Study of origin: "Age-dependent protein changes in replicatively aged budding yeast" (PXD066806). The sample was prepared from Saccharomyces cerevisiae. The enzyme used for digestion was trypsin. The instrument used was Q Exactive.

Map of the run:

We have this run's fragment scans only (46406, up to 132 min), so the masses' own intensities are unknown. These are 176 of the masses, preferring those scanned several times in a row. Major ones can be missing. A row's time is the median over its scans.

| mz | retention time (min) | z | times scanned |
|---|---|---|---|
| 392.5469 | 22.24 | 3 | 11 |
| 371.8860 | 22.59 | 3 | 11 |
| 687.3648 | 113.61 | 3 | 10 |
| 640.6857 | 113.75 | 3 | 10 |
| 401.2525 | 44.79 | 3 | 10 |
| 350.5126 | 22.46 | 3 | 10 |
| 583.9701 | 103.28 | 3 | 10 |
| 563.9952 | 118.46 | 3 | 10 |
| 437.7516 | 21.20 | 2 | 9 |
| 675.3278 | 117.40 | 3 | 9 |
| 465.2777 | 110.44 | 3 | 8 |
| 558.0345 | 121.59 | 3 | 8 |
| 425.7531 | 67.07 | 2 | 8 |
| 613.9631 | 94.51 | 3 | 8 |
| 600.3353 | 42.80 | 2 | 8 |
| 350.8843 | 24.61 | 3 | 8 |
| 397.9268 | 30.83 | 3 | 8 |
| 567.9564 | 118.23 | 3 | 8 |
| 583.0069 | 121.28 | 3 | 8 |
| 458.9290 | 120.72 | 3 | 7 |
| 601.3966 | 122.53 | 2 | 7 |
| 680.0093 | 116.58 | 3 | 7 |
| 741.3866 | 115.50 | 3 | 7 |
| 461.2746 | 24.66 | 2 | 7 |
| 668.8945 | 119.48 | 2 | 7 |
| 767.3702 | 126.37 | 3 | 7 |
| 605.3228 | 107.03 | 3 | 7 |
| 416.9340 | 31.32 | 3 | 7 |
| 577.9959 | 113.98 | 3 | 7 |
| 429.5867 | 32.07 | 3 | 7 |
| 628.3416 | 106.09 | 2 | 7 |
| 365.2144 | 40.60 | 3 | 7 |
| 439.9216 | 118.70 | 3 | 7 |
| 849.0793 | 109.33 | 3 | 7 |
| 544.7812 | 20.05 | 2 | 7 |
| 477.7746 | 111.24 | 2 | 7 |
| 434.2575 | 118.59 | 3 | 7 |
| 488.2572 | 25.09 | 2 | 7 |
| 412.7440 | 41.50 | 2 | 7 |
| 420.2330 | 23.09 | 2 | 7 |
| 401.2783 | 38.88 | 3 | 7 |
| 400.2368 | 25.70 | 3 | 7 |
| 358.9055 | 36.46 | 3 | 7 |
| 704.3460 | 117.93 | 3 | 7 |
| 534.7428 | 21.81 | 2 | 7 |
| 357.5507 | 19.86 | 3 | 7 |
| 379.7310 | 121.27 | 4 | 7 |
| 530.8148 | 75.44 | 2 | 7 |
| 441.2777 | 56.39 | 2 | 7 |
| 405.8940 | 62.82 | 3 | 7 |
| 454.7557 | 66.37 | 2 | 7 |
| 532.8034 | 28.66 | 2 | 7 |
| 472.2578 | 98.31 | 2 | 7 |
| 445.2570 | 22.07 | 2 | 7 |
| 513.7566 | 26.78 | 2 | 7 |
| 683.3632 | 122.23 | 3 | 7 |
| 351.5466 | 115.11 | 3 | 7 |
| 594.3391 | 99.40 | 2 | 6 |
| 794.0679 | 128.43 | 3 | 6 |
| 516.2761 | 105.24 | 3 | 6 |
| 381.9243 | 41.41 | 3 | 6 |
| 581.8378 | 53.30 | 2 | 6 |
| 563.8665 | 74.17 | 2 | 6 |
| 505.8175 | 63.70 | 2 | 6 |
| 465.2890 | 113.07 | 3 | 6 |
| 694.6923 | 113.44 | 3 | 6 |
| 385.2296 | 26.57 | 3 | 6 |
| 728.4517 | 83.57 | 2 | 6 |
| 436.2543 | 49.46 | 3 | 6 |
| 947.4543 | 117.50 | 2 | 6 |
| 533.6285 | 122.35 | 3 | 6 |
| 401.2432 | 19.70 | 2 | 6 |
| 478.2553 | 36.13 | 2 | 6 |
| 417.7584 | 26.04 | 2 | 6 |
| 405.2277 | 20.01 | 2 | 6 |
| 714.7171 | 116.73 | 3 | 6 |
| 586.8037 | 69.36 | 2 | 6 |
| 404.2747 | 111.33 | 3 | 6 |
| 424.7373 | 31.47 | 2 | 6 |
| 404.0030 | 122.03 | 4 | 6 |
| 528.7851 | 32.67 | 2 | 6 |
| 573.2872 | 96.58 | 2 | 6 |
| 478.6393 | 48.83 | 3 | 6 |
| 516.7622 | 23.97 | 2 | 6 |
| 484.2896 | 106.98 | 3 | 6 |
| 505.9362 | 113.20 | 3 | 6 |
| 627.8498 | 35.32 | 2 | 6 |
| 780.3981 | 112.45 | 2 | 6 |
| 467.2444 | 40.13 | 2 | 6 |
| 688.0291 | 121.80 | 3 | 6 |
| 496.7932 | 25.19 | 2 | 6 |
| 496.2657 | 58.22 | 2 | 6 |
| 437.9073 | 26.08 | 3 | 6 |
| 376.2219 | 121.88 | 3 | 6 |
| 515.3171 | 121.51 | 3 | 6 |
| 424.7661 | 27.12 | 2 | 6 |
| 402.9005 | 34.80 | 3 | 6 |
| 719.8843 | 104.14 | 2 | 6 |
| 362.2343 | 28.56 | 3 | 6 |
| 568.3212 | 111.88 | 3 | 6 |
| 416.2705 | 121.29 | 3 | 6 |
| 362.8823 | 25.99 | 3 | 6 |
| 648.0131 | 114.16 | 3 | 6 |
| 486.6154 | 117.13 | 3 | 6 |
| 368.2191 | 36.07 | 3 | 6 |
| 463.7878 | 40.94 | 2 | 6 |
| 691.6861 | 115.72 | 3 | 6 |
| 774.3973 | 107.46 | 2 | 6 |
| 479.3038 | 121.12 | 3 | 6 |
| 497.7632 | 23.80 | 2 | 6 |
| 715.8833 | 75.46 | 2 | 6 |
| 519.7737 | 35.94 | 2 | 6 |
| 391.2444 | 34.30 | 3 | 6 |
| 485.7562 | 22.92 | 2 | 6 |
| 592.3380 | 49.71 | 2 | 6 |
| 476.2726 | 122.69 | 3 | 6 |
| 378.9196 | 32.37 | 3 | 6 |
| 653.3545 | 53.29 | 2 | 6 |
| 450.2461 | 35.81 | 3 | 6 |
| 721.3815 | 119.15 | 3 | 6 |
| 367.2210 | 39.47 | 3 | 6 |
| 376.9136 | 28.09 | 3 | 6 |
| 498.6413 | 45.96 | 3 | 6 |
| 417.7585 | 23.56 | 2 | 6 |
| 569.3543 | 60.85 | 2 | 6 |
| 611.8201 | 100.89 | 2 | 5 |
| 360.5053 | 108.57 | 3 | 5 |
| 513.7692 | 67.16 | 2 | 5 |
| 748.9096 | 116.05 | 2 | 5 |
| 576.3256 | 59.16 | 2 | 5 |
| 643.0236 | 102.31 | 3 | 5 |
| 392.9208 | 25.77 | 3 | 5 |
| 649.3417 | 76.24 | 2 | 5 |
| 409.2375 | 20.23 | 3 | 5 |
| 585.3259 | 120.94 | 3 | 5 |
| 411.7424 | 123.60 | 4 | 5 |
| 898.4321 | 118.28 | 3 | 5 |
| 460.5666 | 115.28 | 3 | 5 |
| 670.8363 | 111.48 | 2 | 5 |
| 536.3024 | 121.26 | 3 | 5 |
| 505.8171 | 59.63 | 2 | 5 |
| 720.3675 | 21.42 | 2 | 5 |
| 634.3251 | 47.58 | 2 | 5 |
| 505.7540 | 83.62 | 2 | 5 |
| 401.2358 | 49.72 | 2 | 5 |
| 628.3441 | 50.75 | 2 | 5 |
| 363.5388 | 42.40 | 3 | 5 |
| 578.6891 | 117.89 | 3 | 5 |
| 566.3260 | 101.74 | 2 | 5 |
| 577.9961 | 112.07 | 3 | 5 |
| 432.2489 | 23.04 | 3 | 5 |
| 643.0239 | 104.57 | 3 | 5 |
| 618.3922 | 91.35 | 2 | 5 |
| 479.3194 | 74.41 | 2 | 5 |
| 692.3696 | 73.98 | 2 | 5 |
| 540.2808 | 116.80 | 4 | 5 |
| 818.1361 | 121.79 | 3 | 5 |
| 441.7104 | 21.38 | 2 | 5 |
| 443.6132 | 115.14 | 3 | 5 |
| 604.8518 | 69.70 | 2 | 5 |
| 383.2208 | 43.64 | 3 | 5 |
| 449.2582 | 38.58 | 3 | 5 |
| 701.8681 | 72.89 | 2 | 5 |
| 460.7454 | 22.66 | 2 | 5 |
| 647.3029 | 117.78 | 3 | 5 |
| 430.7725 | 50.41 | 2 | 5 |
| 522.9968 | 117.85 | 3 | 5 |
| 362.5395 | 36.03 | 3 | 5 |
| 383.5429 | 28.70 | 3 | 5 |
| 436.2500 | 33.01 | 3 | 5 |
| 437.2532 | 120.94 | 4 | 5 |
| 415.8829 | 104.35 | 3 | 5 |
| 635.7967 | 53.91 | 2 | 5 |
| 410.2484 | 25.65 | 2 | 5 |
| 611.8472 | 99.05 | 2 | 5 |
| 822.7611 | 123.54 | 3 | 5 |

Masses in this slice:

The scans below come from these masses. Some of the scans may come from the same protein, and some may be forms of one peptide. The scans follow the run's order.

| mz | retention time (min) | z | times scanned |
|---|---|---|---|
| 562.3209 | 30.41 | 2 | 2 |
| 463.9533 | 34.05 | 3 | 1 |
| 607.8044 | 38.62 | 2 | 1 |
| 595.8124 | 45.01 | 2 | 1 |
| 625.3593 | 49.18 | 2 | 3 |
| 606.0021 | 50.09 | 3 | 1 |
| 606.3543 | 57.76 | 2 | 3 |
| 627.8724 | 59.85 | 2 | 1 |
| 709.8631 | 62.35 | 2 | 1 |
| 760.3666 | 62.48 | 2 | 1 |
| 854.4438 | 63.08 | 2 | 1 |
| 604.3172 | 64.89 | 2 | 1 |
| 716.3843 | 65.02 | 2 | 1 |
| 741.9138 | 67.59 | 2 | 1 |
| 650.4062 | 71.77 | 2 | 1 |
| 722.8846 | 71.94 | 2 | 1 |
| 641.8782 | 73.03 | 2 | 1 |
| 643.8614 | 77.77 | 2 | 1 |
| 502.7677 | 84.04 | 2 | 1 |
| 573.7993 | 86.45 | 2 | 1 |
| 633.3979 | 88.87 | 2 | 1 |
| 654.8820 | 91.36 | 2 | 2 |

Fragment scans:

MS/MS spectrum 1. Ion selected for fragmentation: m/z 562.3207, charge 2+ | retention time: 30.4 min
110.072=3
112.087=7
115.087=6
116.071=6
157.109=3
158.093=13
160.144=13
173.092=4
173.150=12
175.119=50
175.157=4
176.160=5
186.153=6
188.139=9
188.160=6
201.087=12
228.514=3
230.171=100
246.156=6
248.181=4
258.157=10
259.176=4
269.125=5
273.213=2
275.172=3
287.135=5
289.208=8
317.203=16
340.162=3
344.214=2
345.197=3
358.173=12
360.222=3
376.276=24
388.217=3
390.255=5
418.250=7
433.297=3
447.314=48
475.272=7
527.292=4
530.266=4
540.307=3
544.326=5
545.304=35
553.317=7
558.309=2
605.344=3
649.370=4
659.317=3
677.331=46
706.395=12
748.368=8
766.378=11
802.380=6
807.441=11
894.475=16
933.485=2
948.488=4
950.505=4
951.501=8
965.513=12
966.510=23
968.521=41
Suggested sequence: [+229.1629]-STGSDAK[+229.1629]
Probability: 0.95
Protein: Phosphatidylinositol 4,5-bisphosphate-binding protein SLM1 (SLM1, P40485)
Assignments: 230.171 = intact tag, 289.208 = a(1), 317.203 = b(1), 376.276 = y(1), 390.255 = a(2), 418.250 = b(2), 447.314 = y(2), 475.272 = b(3), 544.326 = y(3)-H2O, 553.317 = precursor-H2O++, 649.370 = y(4), 659.317 = b(5)-H2O, 677.331 = b(5), 706.395 = y(5), 748.368 = b(6), 807.441 = y(6)

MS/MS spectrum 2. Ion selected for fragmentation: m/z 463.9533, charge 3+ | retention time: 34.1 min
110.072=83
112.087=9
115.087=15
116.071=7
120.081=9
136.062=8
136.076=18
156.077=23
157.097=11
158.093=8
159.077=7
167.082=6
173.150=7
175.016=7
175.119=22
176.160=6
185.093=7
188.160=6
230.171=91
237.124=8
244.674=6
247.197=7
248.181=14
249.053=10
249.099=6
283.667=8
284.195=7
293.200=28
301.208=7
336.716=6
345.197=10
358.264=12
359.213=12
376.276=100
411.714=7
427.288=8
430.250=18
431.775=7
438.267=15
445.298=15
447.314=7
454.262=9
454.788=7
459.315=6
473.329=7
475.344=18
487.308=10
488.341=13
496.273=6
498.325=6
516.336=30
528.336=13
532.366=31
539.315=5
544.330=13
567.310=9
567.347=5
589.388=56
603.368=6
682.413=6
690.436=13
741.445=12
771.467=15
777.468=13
Suggested sequence: [+229.1629]-KSAPSTGGVK[+229.1629]
Probability: 0.55
Alternative assignments: K[+229.1629]SAPSTGGVK[+229.1629] - 0.40
Protein: Histone H3 (HHT1, P61830)
Assignments for the leading candidate: 230.171 = intact tag, 336.716 = y(5)-H2O++, 358.264 = b(1), 376.276 = y(1), 427.288 = b(2)-H2O, 445.298 = b(2), 475.344 = y(2), 488.341 = a(3), 498.325 = b(3)-H2O, 516.336 = b(3), 532.366 = y(3), 589.388 = y(4), 682.413 = b(5)-H2O, 690.436 = y(5), 777.468 = y(6)

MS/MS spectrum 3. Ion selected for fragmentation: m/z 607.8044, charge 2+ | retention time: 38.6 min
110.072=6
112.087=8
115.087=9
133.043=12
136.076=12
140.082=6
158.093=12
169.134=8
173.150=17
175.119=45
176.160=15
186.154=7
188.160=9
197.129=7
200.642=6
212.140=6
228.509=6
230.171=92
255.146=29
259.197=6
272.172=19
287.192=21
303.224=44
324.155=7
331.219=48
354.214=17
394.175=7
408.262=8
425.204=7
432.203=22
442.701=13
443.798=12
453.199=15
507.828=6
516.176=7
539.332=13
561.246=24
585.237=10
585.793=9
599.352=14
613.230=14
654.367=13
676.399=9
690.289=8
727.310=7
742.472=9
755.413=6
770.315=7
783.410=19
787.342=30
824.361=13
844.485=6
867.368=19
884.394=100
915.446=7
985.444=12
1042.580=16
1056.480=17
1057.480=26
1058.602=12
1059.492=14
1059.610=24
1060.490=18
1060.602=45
Suggested sequence: [+229.1629]-TPPEEC[+57.0215]PR
Probability: 0.99
Protein: Small ribosomal subunit protein mS43 (MRP1, P10662)
Assignments: 112.087 = immonium R-NH3, 133.043 = immonium C(cam), 158.093 = y(1)-NH3, 175.119 = y(1), 230.171 = intact tag, 255.146 = y(2)-NH3, 272.172 = y(2), 303.224 = a(1), 324.155 = PPE internal, 331.219 = b(1), 394.175 = y(6)++, 432.203 = y(3), 442.701 = y(7)++, 453.199 = PPEE internal, 516.176 = PEEC[+57.0215] internal, 561.246 = y(4), 613.230 = PPEEC[+57.0215] internal, 654.367 = b(4), 690.289 = y(5), 755.413 = a(5), 770.315 = y(6)-NH3, 783.410 = b(5), 787.342 = y(6), 867.368 = y(7)-NH3, 884.394 = y(7)

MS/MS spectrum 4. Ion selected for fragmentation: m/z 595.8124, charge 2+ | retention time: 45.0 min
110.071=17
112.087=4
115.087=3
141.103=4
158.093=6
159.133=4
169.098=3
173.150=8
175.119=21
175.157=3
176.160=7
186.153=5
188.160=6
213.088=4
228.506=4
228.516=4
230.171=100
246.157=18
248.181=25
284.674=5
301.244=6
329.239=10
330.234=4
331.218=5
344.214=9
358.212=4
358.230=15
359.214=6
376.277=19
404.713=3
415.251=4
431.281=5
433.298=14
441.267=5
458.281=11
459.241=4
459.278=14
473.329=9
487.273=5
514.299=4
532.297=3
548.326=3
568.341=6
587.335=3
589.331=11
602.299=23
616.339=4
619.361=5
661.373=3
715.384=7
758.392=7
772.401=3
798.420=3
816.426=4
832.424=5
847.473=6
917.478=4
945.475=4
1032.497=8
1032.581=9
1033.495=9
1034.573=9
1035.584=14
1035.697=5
Suggested sequence: [+229.1629]-EQDITEAR
Probability: 0.99
Protein: Eisosome protein 1 (EIS1, Q05050)
Assignments: 112.087 = immonium R-NH3, 158.093 = y(1)-NH3, 175.119 = y(1), 230.171 = intact tag, 246.157 = y(2), 331.218 = a(1), 359.214 = b(1), 459.278 = a(2), 487.273 = b(2), 589.331 = y(5), 602.299 = b(3), 715.384 = b(4), 798.420 = b(5)-H2O, 816.426 = b(5), 832.424 = y(7), 917.478 = a(6), 945.475 = b(6)

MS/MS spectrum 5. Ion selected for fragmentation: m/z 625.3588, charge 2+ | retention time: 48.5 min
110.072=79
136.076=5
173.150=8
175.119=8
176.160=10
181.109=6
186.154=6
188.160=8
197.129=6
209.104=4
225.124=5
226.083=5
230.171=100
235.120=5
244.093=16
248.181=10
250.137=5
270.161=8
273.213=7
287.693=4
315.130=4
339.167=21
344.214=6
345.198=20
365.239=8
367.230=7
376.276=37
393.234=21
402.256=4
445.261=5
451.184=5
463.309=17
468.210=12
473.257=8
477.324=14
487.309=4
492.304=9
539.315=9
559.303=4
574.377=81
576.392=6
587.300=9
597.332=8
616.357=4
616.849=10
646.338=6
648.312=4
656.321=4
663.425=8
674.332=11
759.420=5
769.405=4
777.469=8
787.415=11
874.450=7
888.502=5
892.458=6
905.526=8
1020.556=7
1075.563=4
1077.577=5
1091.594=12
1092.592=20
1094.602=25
Suggested sequence: [+229.1629]-DQNSLSK[+229.1629]
Probability: 0.95
Protein: Protoporphyrinogen oxidase (HEM14, P40012)
Assignments: 230.171 = intact tag, 345.198 = b(1), 376.276 = y(1), 445.261 = a(2), 463.309 = y(2), 473.257 = b(2), 559.303 = a(3), 576.392 = y(3), 587.300 = b(3), 616.357 = precursor-H2O++, 616.849 = precursor-NH3++, 646.338 = a(4), 656.321 = b(4)-H2O, 663.425 = y(4), 674.332 = b(4), 759.420 = a(5), 769.405 = b(5)-H2O, 777.469 = y(5), 787.415 = b(5), 874.450 = b(6), 888.502 = y(6)-NH3, 905.526 = y(6)

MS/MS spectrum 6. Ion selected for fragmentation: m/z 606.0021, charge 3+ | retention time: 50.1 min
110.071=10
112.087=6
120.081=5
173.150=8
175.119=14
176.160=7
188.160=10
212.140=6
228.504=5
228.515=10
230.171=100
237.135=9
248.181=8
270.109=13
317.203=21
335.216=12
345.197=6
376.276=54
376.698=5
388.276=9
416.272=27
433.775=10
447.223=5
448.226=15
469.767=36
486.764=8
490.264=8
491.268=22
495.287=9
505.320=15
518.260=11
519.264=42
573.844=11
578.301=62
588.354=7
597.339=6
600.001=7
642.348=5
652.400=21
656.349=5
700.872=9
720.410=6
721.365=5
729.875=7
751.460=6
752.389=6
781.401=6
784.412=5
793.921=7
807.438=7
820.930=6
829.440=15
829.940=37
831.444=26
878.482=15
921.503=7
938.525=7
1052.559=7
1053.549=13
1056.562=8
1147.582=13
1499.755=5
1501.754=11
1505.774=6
Suggested sequence: [+229.1629]-SVPRPGDASNTEK[+229.1629]
Probability: 0.99
Protein: Ribulose-phosphate 3-epimerase (RPE1, P46969)
Assignments: 112.087 = immonium R-NH3, 230.171 = intact tag, 270.109 = PGD internal, 317.203 = b(1), 335.216 = b(4)++, 376.276 = y(1), 388.276 = a(2), 416.272 = b(2), 469.767 = b(7)++, 505.320 = y(2), 588.354 = y(3)-H2O, 600.001 = precursor-H2O+++, 652.400 = b(4)-NH3, 656.349 = b(11)++, 700.872 = y(11)++, 720.410 = y(4), 807.438 = y(5), 878.482 = y(6), 921.503 = b(7)-NH3, 938.525 = b(7), 1147.582 = y(9)

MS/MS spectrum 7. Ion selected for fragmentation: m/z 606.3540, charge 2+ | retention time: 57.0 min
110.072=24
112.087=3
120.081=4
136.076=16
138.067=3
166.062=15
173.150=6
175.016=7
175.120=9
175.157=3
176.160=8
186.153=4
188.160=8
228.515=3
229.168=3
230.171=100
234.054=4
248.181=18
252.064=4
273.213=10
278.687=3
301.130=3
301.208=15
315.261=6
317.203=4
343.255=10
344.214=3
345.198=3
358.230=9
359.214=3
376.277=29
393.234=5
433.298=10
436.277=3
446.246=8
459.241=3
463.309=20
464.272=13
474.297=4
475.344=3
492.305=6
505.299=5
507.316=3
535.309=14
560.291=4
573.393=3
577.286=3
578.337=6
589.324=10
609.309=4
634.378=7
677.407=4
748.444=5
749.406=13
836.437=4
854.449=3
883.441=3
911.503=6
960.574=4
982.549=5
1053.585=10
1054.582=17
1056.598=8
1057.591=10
Suggested sequence: [+229.1629]-AYAVDSK[+229.1629]
Probability: 0.99
Protein: Small ribosomal subunit protein mS29 (RSM23, Q01163)
Assignments: 136.076 = immonium Y, 230.171 = intact tag, 273.213 = a(1), 301.208 = b(1), 376.277 = y(1), 436.277 = a(2), 463.309 = y(2), 464.272 = b(2), 507.316 = a(3), 535.309 = b(3), 578.337 = y(3), 634.378 = b(4), 677.407 = y(4), 748.444 = y(5), 749.406 = b(5), 836.437 = b(6), 911.503 = y(6)

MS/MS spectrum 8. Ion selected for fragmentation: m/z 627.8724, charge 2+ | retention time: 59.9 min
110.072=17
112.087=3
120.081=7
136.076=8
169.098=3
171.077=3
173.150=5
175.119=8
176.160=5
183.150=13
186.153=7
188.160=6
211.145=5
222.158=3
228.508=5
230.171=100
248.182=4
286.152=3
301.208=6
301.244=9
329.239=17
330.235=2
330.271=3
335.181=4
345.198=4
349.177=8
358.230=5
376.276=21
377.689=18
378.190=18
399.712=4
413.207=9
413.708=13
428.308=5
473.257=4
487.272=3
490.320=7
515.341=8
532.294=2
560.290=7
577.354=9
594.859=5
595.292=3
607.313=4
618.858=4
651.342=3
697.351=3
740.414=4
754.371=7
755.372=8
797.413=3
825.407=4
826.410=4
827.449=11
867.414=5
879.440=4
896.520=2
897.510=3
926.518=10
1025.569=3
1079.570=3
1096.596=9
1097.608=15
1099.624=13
Suggested sequence: [+229.1629]-VVSYSNK[+229.1629]
Probability: 0.99
Protein: Small ribosomal subunit protein mS29 (RSM23, Q01163)
Assignments: 136.076 = immonium Y, 230.171 = intact tag, 301.244 = a(1), 329.239 = b(1), 376.276 = y(1), 428.308 = b(2), 490.320 = y(2), 515.341 = b(3), 577.354 = y(3), 740.414 = y(4), 827.449 = y(5), 926.518 = y(6)

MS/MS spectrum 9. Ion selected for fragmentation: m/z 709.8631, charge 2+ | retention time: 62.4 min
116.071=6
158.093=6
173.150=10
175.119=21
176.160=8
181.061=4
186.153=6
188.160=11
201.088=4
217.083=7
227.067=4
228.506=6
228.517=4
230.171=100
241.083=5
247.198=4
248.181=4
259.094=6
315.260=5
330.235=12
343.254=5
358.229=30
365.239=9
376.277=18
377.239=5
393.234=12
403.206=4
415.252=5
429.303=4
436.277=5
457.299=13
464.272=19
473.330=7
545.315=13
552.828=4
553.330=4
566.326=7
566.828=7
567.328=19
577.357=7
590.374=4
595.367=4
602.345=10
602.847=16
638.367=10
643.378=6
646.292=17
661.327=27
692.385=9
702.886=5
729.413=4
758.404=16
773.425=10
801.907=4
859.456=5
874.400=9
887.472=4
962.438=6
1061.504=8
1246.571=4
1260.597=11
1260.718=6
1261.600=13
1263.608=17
Suggested sequence: [+229.1629]-LSDLDNENNR
Probability: 0.90
Protein: Conserved oligomeric Golgi complex subunit 7 (COG7, P53195)
Assignments: 158.093 = y(1)-NH3, 175.119 = y(1), 230.171 = intact tag, 315.260 = a(1), 343.254 = b(1), 403.206 = y(3), 545.315 = b(3), 646.292 = y(5), 773.425 = b(5), 874.400 = y(7), 887.472 = b(6)

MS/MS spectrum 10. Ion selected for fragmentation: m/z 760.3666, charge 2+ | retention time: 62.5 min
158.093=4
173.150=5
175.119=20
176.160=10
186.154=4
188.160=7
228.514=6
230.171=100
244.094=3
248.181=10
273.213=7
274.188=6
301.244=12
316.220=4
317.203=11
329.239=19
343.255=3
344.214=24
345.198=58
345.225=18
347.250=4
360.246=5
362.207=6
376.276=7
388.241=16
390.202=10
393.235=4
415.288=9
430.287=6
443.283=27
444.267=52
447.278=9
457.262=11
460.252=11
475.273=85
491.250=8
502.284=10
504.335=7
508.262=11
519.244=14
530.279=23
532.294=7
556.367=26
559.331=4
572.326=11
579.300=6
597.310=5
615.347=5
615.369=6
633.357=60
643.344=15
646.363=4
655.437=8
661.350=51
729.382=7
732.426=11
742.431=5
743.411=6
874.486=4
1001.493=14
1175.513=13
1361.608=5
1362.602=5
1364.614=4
Suggested sequence: [+229.1629]-C[+57.0215]EPLSEDDVAR
Probability: 0.90
Protein: Serine/threonine-protein phosphatase PP2A-1 catalytic subunit (PPH21, P23594) (or a close relative)
Assignments: 158.093 = y(1)-NH3, 175.119 = y(1), 230.171 = intact tag, 345.225 = y(3), 362.207 = a(1), 390.202 = b(1), 460.252 = y(4), 491.250 = a(2), 519.244 = b(2), 729.382 = b(4), 1001.493 = y(9), 1175.513 = b(8)

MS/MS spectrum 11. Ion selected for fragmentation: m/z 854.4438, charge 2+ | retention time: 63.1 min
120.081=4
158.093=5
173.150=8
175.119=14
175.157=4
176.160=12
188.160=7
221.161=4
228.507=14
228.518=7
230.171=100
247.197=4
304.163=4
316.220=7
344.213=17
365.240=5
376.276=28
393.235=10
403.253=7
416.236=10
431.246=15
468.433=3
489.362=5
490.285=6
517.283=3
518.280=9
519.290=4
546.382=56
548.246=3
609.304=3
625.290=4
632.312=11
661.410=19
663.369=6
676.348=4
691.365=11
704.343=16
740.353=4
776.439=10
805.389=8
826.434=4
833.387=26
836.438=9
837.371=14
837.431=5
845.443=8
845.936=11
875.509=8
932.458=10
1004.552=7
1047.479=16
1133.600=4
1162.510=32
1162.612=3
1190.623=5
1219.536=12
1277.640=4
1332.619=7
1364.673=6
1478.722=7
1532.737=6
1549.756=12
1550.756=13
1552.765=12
Suggested sequence: [+229.1629]-NSSGEEVDDGLK[+229.1629]
Probability: 0.99
Protein: Protein HGH1 (HGH1, P48362)
Assignments: 230.171 = intact tag, 316.220 = a(1), 344.213 = b(1), 376.276 = y(1), 403.253 = a(2), 431.246 = b(2), 489.362 = y(2), 490.285 = a(3), 518.280 = b(3), 546.382 = y(3), 661.410 = y(4), 676.348 = a(5), 704.343 = b(5), 776.439 = y(5), 805.389 = a(6), 833.387 = b(6), 845.443 = precursor-H2O++, 845.936 = precursor-NH3++, 875.509 = y(6), 932.458 = b(7), 1004.552 = y(7), 1047.479 = b(8), 1133.600 = y(8), 1162.510 = b(9), 1190.623 = y(9), 1219.536 = b(10), 1277.640 = y(10), 1332.619 = b(11), 1364.673 = y(11)

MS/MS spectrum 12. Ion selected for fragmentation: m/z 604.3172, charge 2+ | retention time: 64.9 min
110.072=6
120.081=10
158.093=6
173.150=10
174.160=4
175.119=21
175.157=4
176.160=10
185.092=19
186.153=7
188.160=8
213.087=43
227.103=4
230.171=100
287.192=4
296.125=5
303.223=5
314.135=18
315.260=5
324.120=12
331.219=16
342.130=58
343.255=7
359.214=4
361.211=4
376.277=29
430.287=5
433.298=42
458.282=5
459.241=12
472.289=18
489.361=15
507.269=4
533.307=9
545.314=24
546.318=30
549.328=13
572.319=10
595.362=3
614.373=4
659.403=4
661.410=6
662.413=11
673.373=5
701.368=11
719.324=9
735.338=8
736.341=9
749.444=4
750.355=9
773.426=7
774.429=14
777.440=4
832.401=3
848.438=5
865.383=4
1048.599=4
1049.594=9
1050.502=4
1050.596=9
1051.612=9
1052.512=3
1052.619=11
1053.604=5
Suggested sequence: [+229.1629]-IDNEFNAR
Probability: 0.90
Protein: Importin subunit beta-1 (KAP95, Q06142)
Assignments: 120.081 = immonium F, 158.093 = y(1)-NH3, 175.119 = y(1), 230.171 = intact tag, 315.260 = a(1), 343.255 = b(1), 430.287 = a(2), 458.282 = b(2), 507.269 = y(4), 673.373 = a(4), 701.368 = b(4), 750.355 = y(6), 848.438 = b(5), 865.383 = y(7)

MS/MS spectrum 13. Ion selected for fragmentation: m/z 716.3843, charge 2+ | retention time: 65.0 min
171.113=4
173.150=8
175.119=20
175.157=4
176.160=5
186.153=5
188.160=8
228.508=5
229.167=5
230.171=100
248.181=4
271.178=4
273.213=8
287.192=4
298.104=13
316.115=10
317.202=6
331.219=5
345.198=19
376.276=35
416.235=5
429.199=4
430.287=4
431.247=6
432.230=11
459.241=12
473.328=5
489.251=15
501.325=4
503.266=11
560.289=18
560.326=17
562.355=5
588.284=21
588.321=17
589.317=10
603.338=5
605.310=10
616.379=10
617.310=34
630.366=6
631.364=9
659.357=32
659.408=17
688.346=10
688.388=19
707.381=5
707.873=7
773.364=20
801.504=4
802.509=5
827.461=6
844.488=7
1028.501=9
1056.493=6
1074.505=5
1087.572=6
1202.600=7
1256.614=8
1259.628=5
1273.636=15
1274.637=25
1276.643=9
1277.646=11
Suggested sequence: [+229.1629]-DNEQGPWK[+229.1629]
Probability: 0.99
Protein: Protein transport protein SEC13 (SEC13, Q04491)
Assignments: 230.171 = intact tag, 317.202 = a(1), 345.198 = b(1), 376.276 = y(1), 431.247 = a(2), 459.241 = b(2), 560.289 = a(3), 562.355 = y(2), 588.284 = b(3), 659.408 = y(3), 707.381 = precursor-H2O++, 707.873 = precursor-NH3++, 773.364 = b(5), 827.461 = y(5)-NH3, 844.488 = y(5), 1028.501 = a(7), 1056.493 = b(7), 1087.572 = y(7)

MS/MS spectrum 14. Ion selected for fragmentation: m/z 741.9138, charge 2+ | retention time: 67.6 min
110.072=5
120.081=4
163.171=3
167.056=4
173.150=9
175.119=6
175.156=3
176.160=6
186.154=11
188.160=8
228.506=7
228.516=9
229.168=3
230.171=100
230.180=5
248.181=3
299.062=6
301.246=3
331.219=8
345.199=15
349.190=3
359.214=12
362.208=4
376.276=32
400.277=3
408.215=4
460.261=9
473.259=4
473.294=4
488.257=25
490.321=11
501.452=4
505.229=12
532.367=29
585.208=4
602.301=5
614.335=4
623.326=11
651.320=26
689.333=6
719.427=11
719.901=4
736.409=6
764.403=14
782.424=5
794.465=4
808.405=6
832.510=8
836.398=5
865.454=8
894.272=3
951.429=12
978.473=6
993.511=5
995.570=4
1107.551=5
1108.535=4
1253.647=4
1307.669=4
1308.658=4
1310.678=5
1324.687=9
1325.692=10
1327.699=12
Suggested sequence: [+229.1629]-EEYLTQNK[+229.1629]
Probability: 0.99
Protein: Eisosome protein 1 (EIS1, Q05050)
Assignments: 230.171 = intact tag, 331.219 = a(1), 359.214 = b(1), 376.276 = y(1), 460.261 = a(2), 473.294 = y(2)-NH3, 488.257 = b(2), 490.321 = y(2), 623.326 = a(3), 651.320 = b(3), 719.427 = y(4), 736.409 = a(4), 764.403 = b(4), 832.510 = y(5), 865.454 = b(5), 993.511 = b(6), 995.570 = y(6), 1107.551 = b(7)

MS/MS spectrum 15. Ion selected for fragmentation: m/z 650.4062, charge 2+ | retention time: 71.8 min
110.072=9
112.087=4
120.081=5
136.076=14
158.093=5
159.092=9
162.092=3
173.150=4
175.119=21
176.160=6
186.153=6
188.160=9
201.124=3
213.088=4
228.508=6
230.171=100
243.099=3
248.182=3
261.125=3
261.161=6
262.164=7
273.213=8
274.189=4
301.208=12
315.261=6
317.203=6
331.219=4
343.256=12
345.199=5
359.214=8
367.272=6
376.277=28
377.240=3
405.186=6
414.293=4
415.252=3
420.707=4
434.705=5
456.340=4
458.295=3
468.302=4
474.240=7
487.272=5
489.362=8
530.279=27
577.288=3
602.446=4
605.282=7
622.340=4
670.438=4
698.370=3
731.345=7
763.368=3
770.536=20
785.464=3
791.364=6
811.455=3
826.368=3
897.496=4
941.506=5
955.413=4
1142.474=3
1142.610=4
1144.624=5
Suggested sequence: [+229.1629]-ANDPALLK[+229.1629]
Probability: 0.99
Protein: Small ribosomal subunit protein mS29 (RSM23, Q01163)
Assignments: 230.171 = intact tag, 273.213 = a(1), 301.208 = b(1), 376.277 = y(1), 415.252 = b(2), 489.362 = y(2), 530.279 = b(3), 602.446 = y(3), 698.370 = b(5), 770.536 = y(5), 811.455 = b(6)

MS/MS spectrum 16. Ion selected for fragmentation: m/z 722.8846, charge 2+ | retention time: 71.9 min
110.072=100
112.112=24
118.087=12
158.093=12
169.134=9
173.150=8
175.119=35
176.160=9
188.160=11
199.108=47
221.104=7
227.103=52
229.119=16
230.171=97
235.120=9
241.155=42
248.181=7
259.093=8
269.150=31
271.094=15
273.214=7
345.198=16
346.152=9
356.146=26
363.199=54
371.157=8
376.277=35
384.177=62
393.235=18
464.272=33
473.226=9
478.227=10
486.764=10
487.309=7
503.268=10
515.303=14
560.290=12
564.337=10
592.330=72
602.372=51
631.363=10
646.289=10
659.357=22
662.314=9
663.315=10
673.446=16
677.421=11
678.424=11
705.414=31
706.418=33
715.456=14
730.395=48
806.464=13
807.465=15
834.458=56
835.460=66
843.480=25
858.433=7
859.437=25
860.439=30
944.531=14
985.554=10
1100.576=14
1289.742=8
Suggested sequence: [+229.1629]-DGLPNLNESTR
Probability: 0.90
Protein: tRNA (32-2'-O)-methyltransferase regulator TRM732 (TRM732, Q03496)
Assignments: 158.093 = y(1)-NH3, 175.119 = y(1), 230.171 = intact tag, 345.198 = b(1), 363.199 = y(3), 487.309 = a(3), 515.303 = b(3), 1100.576 = y(10)

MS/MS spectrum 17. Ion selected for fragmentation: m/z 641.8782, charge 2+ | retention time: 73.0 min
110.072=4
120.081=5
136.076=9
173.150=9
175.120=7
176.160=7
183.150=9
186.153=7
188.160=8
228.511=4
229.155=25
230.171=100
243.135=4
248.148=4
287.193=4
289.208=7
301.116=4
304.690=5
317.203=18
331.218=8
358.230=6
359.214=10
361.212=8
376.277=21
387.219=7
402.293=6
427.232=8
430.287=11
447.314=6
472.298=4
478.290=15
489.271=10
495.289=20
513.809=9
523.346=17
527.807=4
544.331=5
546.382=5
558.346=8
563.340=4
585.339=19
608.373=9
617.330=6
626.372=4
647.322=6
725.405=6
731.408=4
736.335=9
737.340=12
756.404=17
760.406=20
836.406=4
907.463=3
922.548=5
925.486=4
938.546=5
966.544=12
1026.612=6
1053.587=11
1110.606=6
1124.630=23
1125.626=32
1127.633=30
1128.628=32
Suggested sequence: [+229.1629]-SLQSDFK[+229.1629]
Probability: 0.70
Protein: Phosphatidylinositol 4,5-bisphosphate-binding protein SLM1 (SLM1, P40485), if the peptide is right
Assignments: 120.081 = immonium F, 230.171 = intact tag, 289.208 = a(1), 317.203 = b(1), 376.277 = y(1), 402.293 = a(2), 427.232 = y(5)++, 430.287 = b(2), 523.346 = y(2), 558.346 = b(3), 725.405 = y(4), 760.406 = b(5), 966.544 = y(6)

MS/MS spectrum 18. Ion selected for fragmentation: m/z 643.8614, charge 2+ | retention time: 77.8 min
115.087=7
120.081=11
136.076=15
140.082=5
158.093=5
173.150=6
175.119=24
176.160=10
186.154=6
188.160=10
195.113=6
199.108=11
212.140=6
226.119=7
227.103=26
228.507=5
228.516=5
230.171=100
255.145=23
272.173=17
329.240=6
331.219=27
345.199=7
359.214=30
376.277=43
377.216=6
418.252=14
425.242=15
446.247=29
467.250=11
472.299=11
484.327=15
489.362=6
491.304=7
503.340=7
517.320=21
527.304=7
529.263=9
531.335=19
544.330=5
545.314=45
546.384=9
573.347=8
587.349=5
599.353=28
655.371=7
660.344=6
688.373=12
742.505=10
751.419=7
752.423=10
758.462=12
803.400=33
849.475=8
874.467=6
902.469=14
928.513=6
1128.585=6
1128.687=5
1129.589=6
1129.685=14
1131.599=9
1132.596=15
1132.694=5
Suggested sequence: [+229.1629]-ELTN[+0.9840]DVIPR
Probability: 0.99
Protein: Phosphatidylinositol 4,5-bisphosphate-binding protein SLM1 (SLM1, P40485)
Assignments: 158.093 = y(1)-NH3, 175.119 = y(1), 230.171 = intact tag, 255.145 = y(2)-NH3, 272.173 = y(2), 331.219 = a(1), 359.214 = b(1), 425.242 = DVIP internal, 472.299 = b(2), 484.327 = y(4), 573.347 = b(3), 599.353 = y(5), 688.373 = b(4), 803.400 = b(5), 902.469 = b(6), 928.513 = y(8)

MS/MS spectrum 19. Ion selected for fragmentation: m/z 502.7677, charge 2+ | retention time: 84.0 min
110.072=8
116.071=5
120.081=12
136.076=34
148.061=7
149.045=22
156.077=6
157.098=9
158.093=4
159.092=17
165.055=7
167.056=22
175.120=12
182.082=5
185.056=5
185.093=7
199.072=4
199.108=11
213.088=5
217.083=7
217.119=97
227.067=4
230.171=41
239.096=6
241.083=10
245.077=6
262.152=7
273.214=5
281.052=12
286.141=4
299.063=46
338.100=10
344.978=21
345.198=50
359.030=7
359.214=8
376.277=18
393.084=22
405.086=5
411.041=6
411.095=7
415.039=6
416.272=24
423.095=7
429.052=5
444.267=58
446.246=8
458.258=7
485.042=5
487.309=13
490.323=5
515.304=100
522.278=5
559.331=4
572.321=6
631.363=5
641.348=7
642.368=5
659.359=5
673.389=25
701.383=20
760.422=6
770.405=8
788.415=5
Suggested sequence: [+229.1629]-DVAWSPT
Probability: 0.95
Protein: Protein transport protein SEC13 (SEC13, Q04491)
Assignments: 157.098 = SP-CO internal, 159.092 = immonium W, 185.093 = SP internal, 199.108 = y(2)-H2O, 217.119 = y(2), 230.171 = intact tag, 286.141 = y(3)-H2O, 345.198 = b(1), 416.272 = a(2), 444.267 = b(2), 487.309 = a(3), 515.304 = b(3), 673.389 = a(4), 701.383 = b(4), 760.422 = a(5), 770.405 = b(5)-H2O, 788.415 = b(5)

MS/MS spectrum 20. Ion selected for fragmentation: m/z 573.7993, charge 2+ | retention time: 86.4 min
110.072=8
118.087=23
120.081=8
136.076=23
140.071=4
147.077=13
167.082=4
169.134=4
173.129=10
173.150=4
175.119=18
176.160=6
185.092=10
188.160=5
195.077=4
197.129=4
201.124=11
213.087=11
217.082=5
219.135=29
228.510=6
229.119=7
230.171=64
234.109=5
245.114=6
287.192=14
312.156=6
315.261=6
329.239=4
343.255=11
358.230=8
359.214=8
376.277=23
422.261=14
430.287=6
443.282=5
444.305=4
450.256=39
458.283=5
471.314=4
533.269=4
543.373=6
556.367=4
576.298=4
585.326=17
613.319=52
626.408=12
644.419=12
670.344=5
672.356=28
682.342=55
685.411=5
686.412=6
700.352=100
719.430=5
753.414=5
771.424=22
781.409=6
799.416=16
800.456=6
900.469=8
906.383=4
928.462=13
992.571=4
Suggested sequence: [+229.1629]-GYYSVETV
Probability: 0.99
Protein: Serine/threonine-protein phosphatase PP2A-1 catalytic subunit (PPH21, P23594) (or a close relative)
Assignments: 118.087 = y(1), 136.076 = immonium Y, 201.124 = y(2)-H2O, 219.135 = y(2), 229.119 = VE internal, 230.171 = intact tag, 287.192 = b(1), 422.261 = a(2), 450.256 = b(2), 585.326 = a(3), 613.319 = b(3), 672.356 = a(4), 682.342 = b(4)-H2O, 700.352 = b(4), 771.424 = a(5), 781.409 = b(5)-H2O, 799.416 = b(5), 900.469 = a(6), 928.462 = b(6)

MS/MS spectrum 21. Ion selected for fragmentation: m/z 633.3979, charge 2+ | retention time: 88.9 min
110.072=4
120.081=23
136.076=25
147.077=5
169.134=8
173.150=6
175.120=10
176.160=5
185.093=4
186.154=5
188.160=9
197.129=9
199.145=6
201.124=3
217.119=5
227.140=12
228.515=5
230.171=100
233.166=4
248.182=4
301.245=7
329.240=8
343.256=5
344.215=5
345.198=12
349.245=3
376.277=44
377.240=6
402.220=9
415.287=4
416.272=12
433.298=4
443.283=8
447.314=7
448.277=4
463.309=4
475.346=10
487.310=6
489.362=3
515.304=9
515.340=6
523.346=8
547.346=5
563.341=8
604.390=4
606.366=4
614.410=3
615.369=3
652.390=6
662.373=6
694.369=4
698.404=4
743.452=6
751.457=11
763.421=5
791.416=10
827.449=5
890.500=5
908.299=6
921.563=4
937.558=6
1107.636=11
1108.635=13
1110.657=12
Suggested sequence: [+229.1629]-VSVVEFK[+229.1629]
Probability: 0.85
Protein: Protein transport protein SEC13 (SEC13, Q04491)
Assignments: 120.081 = immonium F, 230.171 = intact tag, 301.245 = a(1), 329.240 = b(1), 376.277 = y(1), 416.272 = b(2), 515.340 = b(3), 523.346 = y(2), 614.410 = b(4), 652.390 = y(3), 743.452 = b(5), 751.457 = y(4), 937.558 = y(6)

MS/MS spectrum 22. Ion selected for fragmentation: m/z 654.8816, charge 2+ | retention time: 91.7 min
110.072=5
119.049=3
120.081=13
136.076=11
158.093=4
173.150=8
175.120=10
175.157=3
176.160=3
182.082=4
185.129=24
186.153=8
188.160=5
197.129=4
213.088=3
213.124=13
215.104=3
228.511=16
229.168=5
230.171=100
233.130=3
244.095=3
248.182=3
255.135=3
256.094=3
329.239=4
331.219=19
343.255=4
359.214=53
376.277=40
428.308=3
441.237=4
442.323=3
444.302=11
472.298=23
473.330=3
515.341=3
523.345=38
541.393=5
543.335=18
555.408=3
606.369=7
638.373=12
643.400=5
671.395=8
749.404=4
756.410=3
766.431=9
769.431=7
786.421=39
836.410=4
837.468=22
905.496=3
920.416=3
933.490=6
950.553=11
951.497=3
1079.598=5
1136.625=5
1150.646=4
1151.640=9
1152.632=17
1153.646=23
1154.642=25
Suggested sequence: [+229.1629]-EIAQDFK[+229.1629]
Probability: 0.99
Protein: Histone H3 (HHT1, P61830)
Assignments: 120.081 = immonium F, 185.129 = IA internal, 230.171 = intact tag, 244.095 = QD internal, 331.219 = a(1), 359.214 = b(1), 376.277 = y(1), 444.302 = a(2), 472.298 = b(2), 515.341 = a(3), 523.345 = y(2), 543.335 = b(3), 638.373 = y(3), 643.400 = a(4), 671.395 = b(4), 749.404 = y(4)-NH3, 766.431 = y(4), 786.421 = b(5), 837.468 = y(5), 905.496 = a(6), 933.490 = b(6), 950.553 = y(6)

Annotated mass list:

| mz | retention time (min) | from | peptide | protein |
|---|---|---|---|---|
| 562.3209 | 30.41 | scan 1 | [+229.1629]-STGSDAK[+229.1629] | SLM1 |
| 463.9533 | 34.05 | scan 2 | [+229.1629]-KSAPSTGGVK[+229.1629] (site uncertain) | HHT1 |
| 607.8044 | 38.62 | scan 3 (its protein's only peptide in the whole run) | [+229.1629]-TPPEEC[+57.0215]PR | MRP1 (rests on one peptide) |
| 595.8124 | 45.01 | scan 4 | [+229.1629]-EQDITEAR | EIS1 |
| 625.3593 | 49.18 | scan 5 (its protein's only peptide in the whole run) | [+229.1629]-DQNSLSK[+229.1629] | HEM14 (rests on one peptide) |
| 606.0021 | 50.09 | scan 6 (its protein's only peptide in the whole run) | [+229.1629]-SVPRPGDASNTEK[+229.1629] | RPE1 (rests on one peptide) |
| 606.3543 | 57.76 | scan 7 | [+229.1629]-AYAVDSK[+229.1629] | RSM23 |
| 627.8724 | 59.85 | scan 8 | [+229.1629]-VVSYSNK[+229.1629] | RSM23 |
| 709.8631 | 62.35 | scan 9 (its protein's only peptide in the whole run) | [+229.1629]-LSDLDNENNR | COG7 (rests on one peptide) |
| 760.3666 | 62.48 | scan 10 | [+229.1629]-C[+57.0215]EPLSEDDVAR | PPH21 (or a close relative) |
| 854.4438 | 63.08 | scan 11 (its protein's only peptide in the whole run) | [+229.1629]-NSSGEEVDDGLK[+229.1629] | HGH1 (rests on one peptide) |
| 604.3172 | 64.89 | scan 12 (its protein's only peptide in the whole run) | [+229.1629]-IDNEFNAR | KAP95 (rests on one peptide) |
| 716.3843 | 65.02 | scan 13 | [+229.1629]-DNEQGPWK[+229.1629] | SEC13 |
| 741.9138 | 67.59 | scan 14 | [+229.1629]-EEYLTQNK[+229.1629] | EIS1 |
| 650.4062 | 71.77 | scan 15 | [+229.1629]-ANDPALLK[+229.1629] | RSM23 |
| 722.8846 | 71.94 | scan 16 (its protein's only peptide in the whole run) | [+229.1629]-DGLPNLNESTR | TRM732 (rests on one peptide) |
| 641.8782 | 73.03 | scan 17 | [+229.1629]-SLQSDFK[+229.1629] (uncertain) | SLM1, if the peptide is right |
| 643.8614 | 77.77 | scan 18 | [+229.1629]-ELTN[+0.9840]DVIPR | SLM1 |
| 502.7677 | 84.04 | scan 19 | [+229.1629]-DVAWSPT | SEC13 |
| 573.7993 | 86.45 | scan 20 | [+229.1629]-GYYSVETV | PPH21 (or a close relative) |
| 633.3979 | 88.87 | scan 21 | [+229.1629]-VSVVEFK[+229.1629] | SEC13 |
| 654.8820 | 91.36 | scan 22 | [+229.1629]-EIAQDFK[+229.1629] | HHT1 |

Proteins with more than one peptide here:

- Scans 1 and 18: 2 peptides of Phosphatidylinositol 4,5-bisphosphate-binding protein SLM1 (SLM1, P40485). These scans cover residues 288-296 and 536-542 of its 686 residues. Scan 17 may belong here too.
- Scans 2 and 22: 2 peptides of Histone H3 (HHT1, P61830). These scans cover residues 28-37 and 74-80 of its 136 residues.
- Scans 4 and 14: 2 peptides of Eisosome protein 1 (EIS1, Q05050). These scans cover residues 527-534 and 702-709 of its 843 residues.
- Scans 7, 8 and 15: 3 peptides of Small ribosomal subunit protein mS29 (RSM23, Q01163). These scans cover residues 93-99, 165-171 and 215-222 of its 450 residues.
- Scans 10 and 20: 2 peptides of Serine/threonine-protein phosphatase PP2A-1 catalytic subunit (PPH21, P23594). These scans cover residues 80-90 and 150-157 of its 369 residues. Each could also come from a close relative.
- Scans 13, 19 and 21: 3 peptides of Protein transport protein SEC13 (SEC13, Q04491). These scans cover residues 125-131, 209-215 and 237-244 of its 297 residues.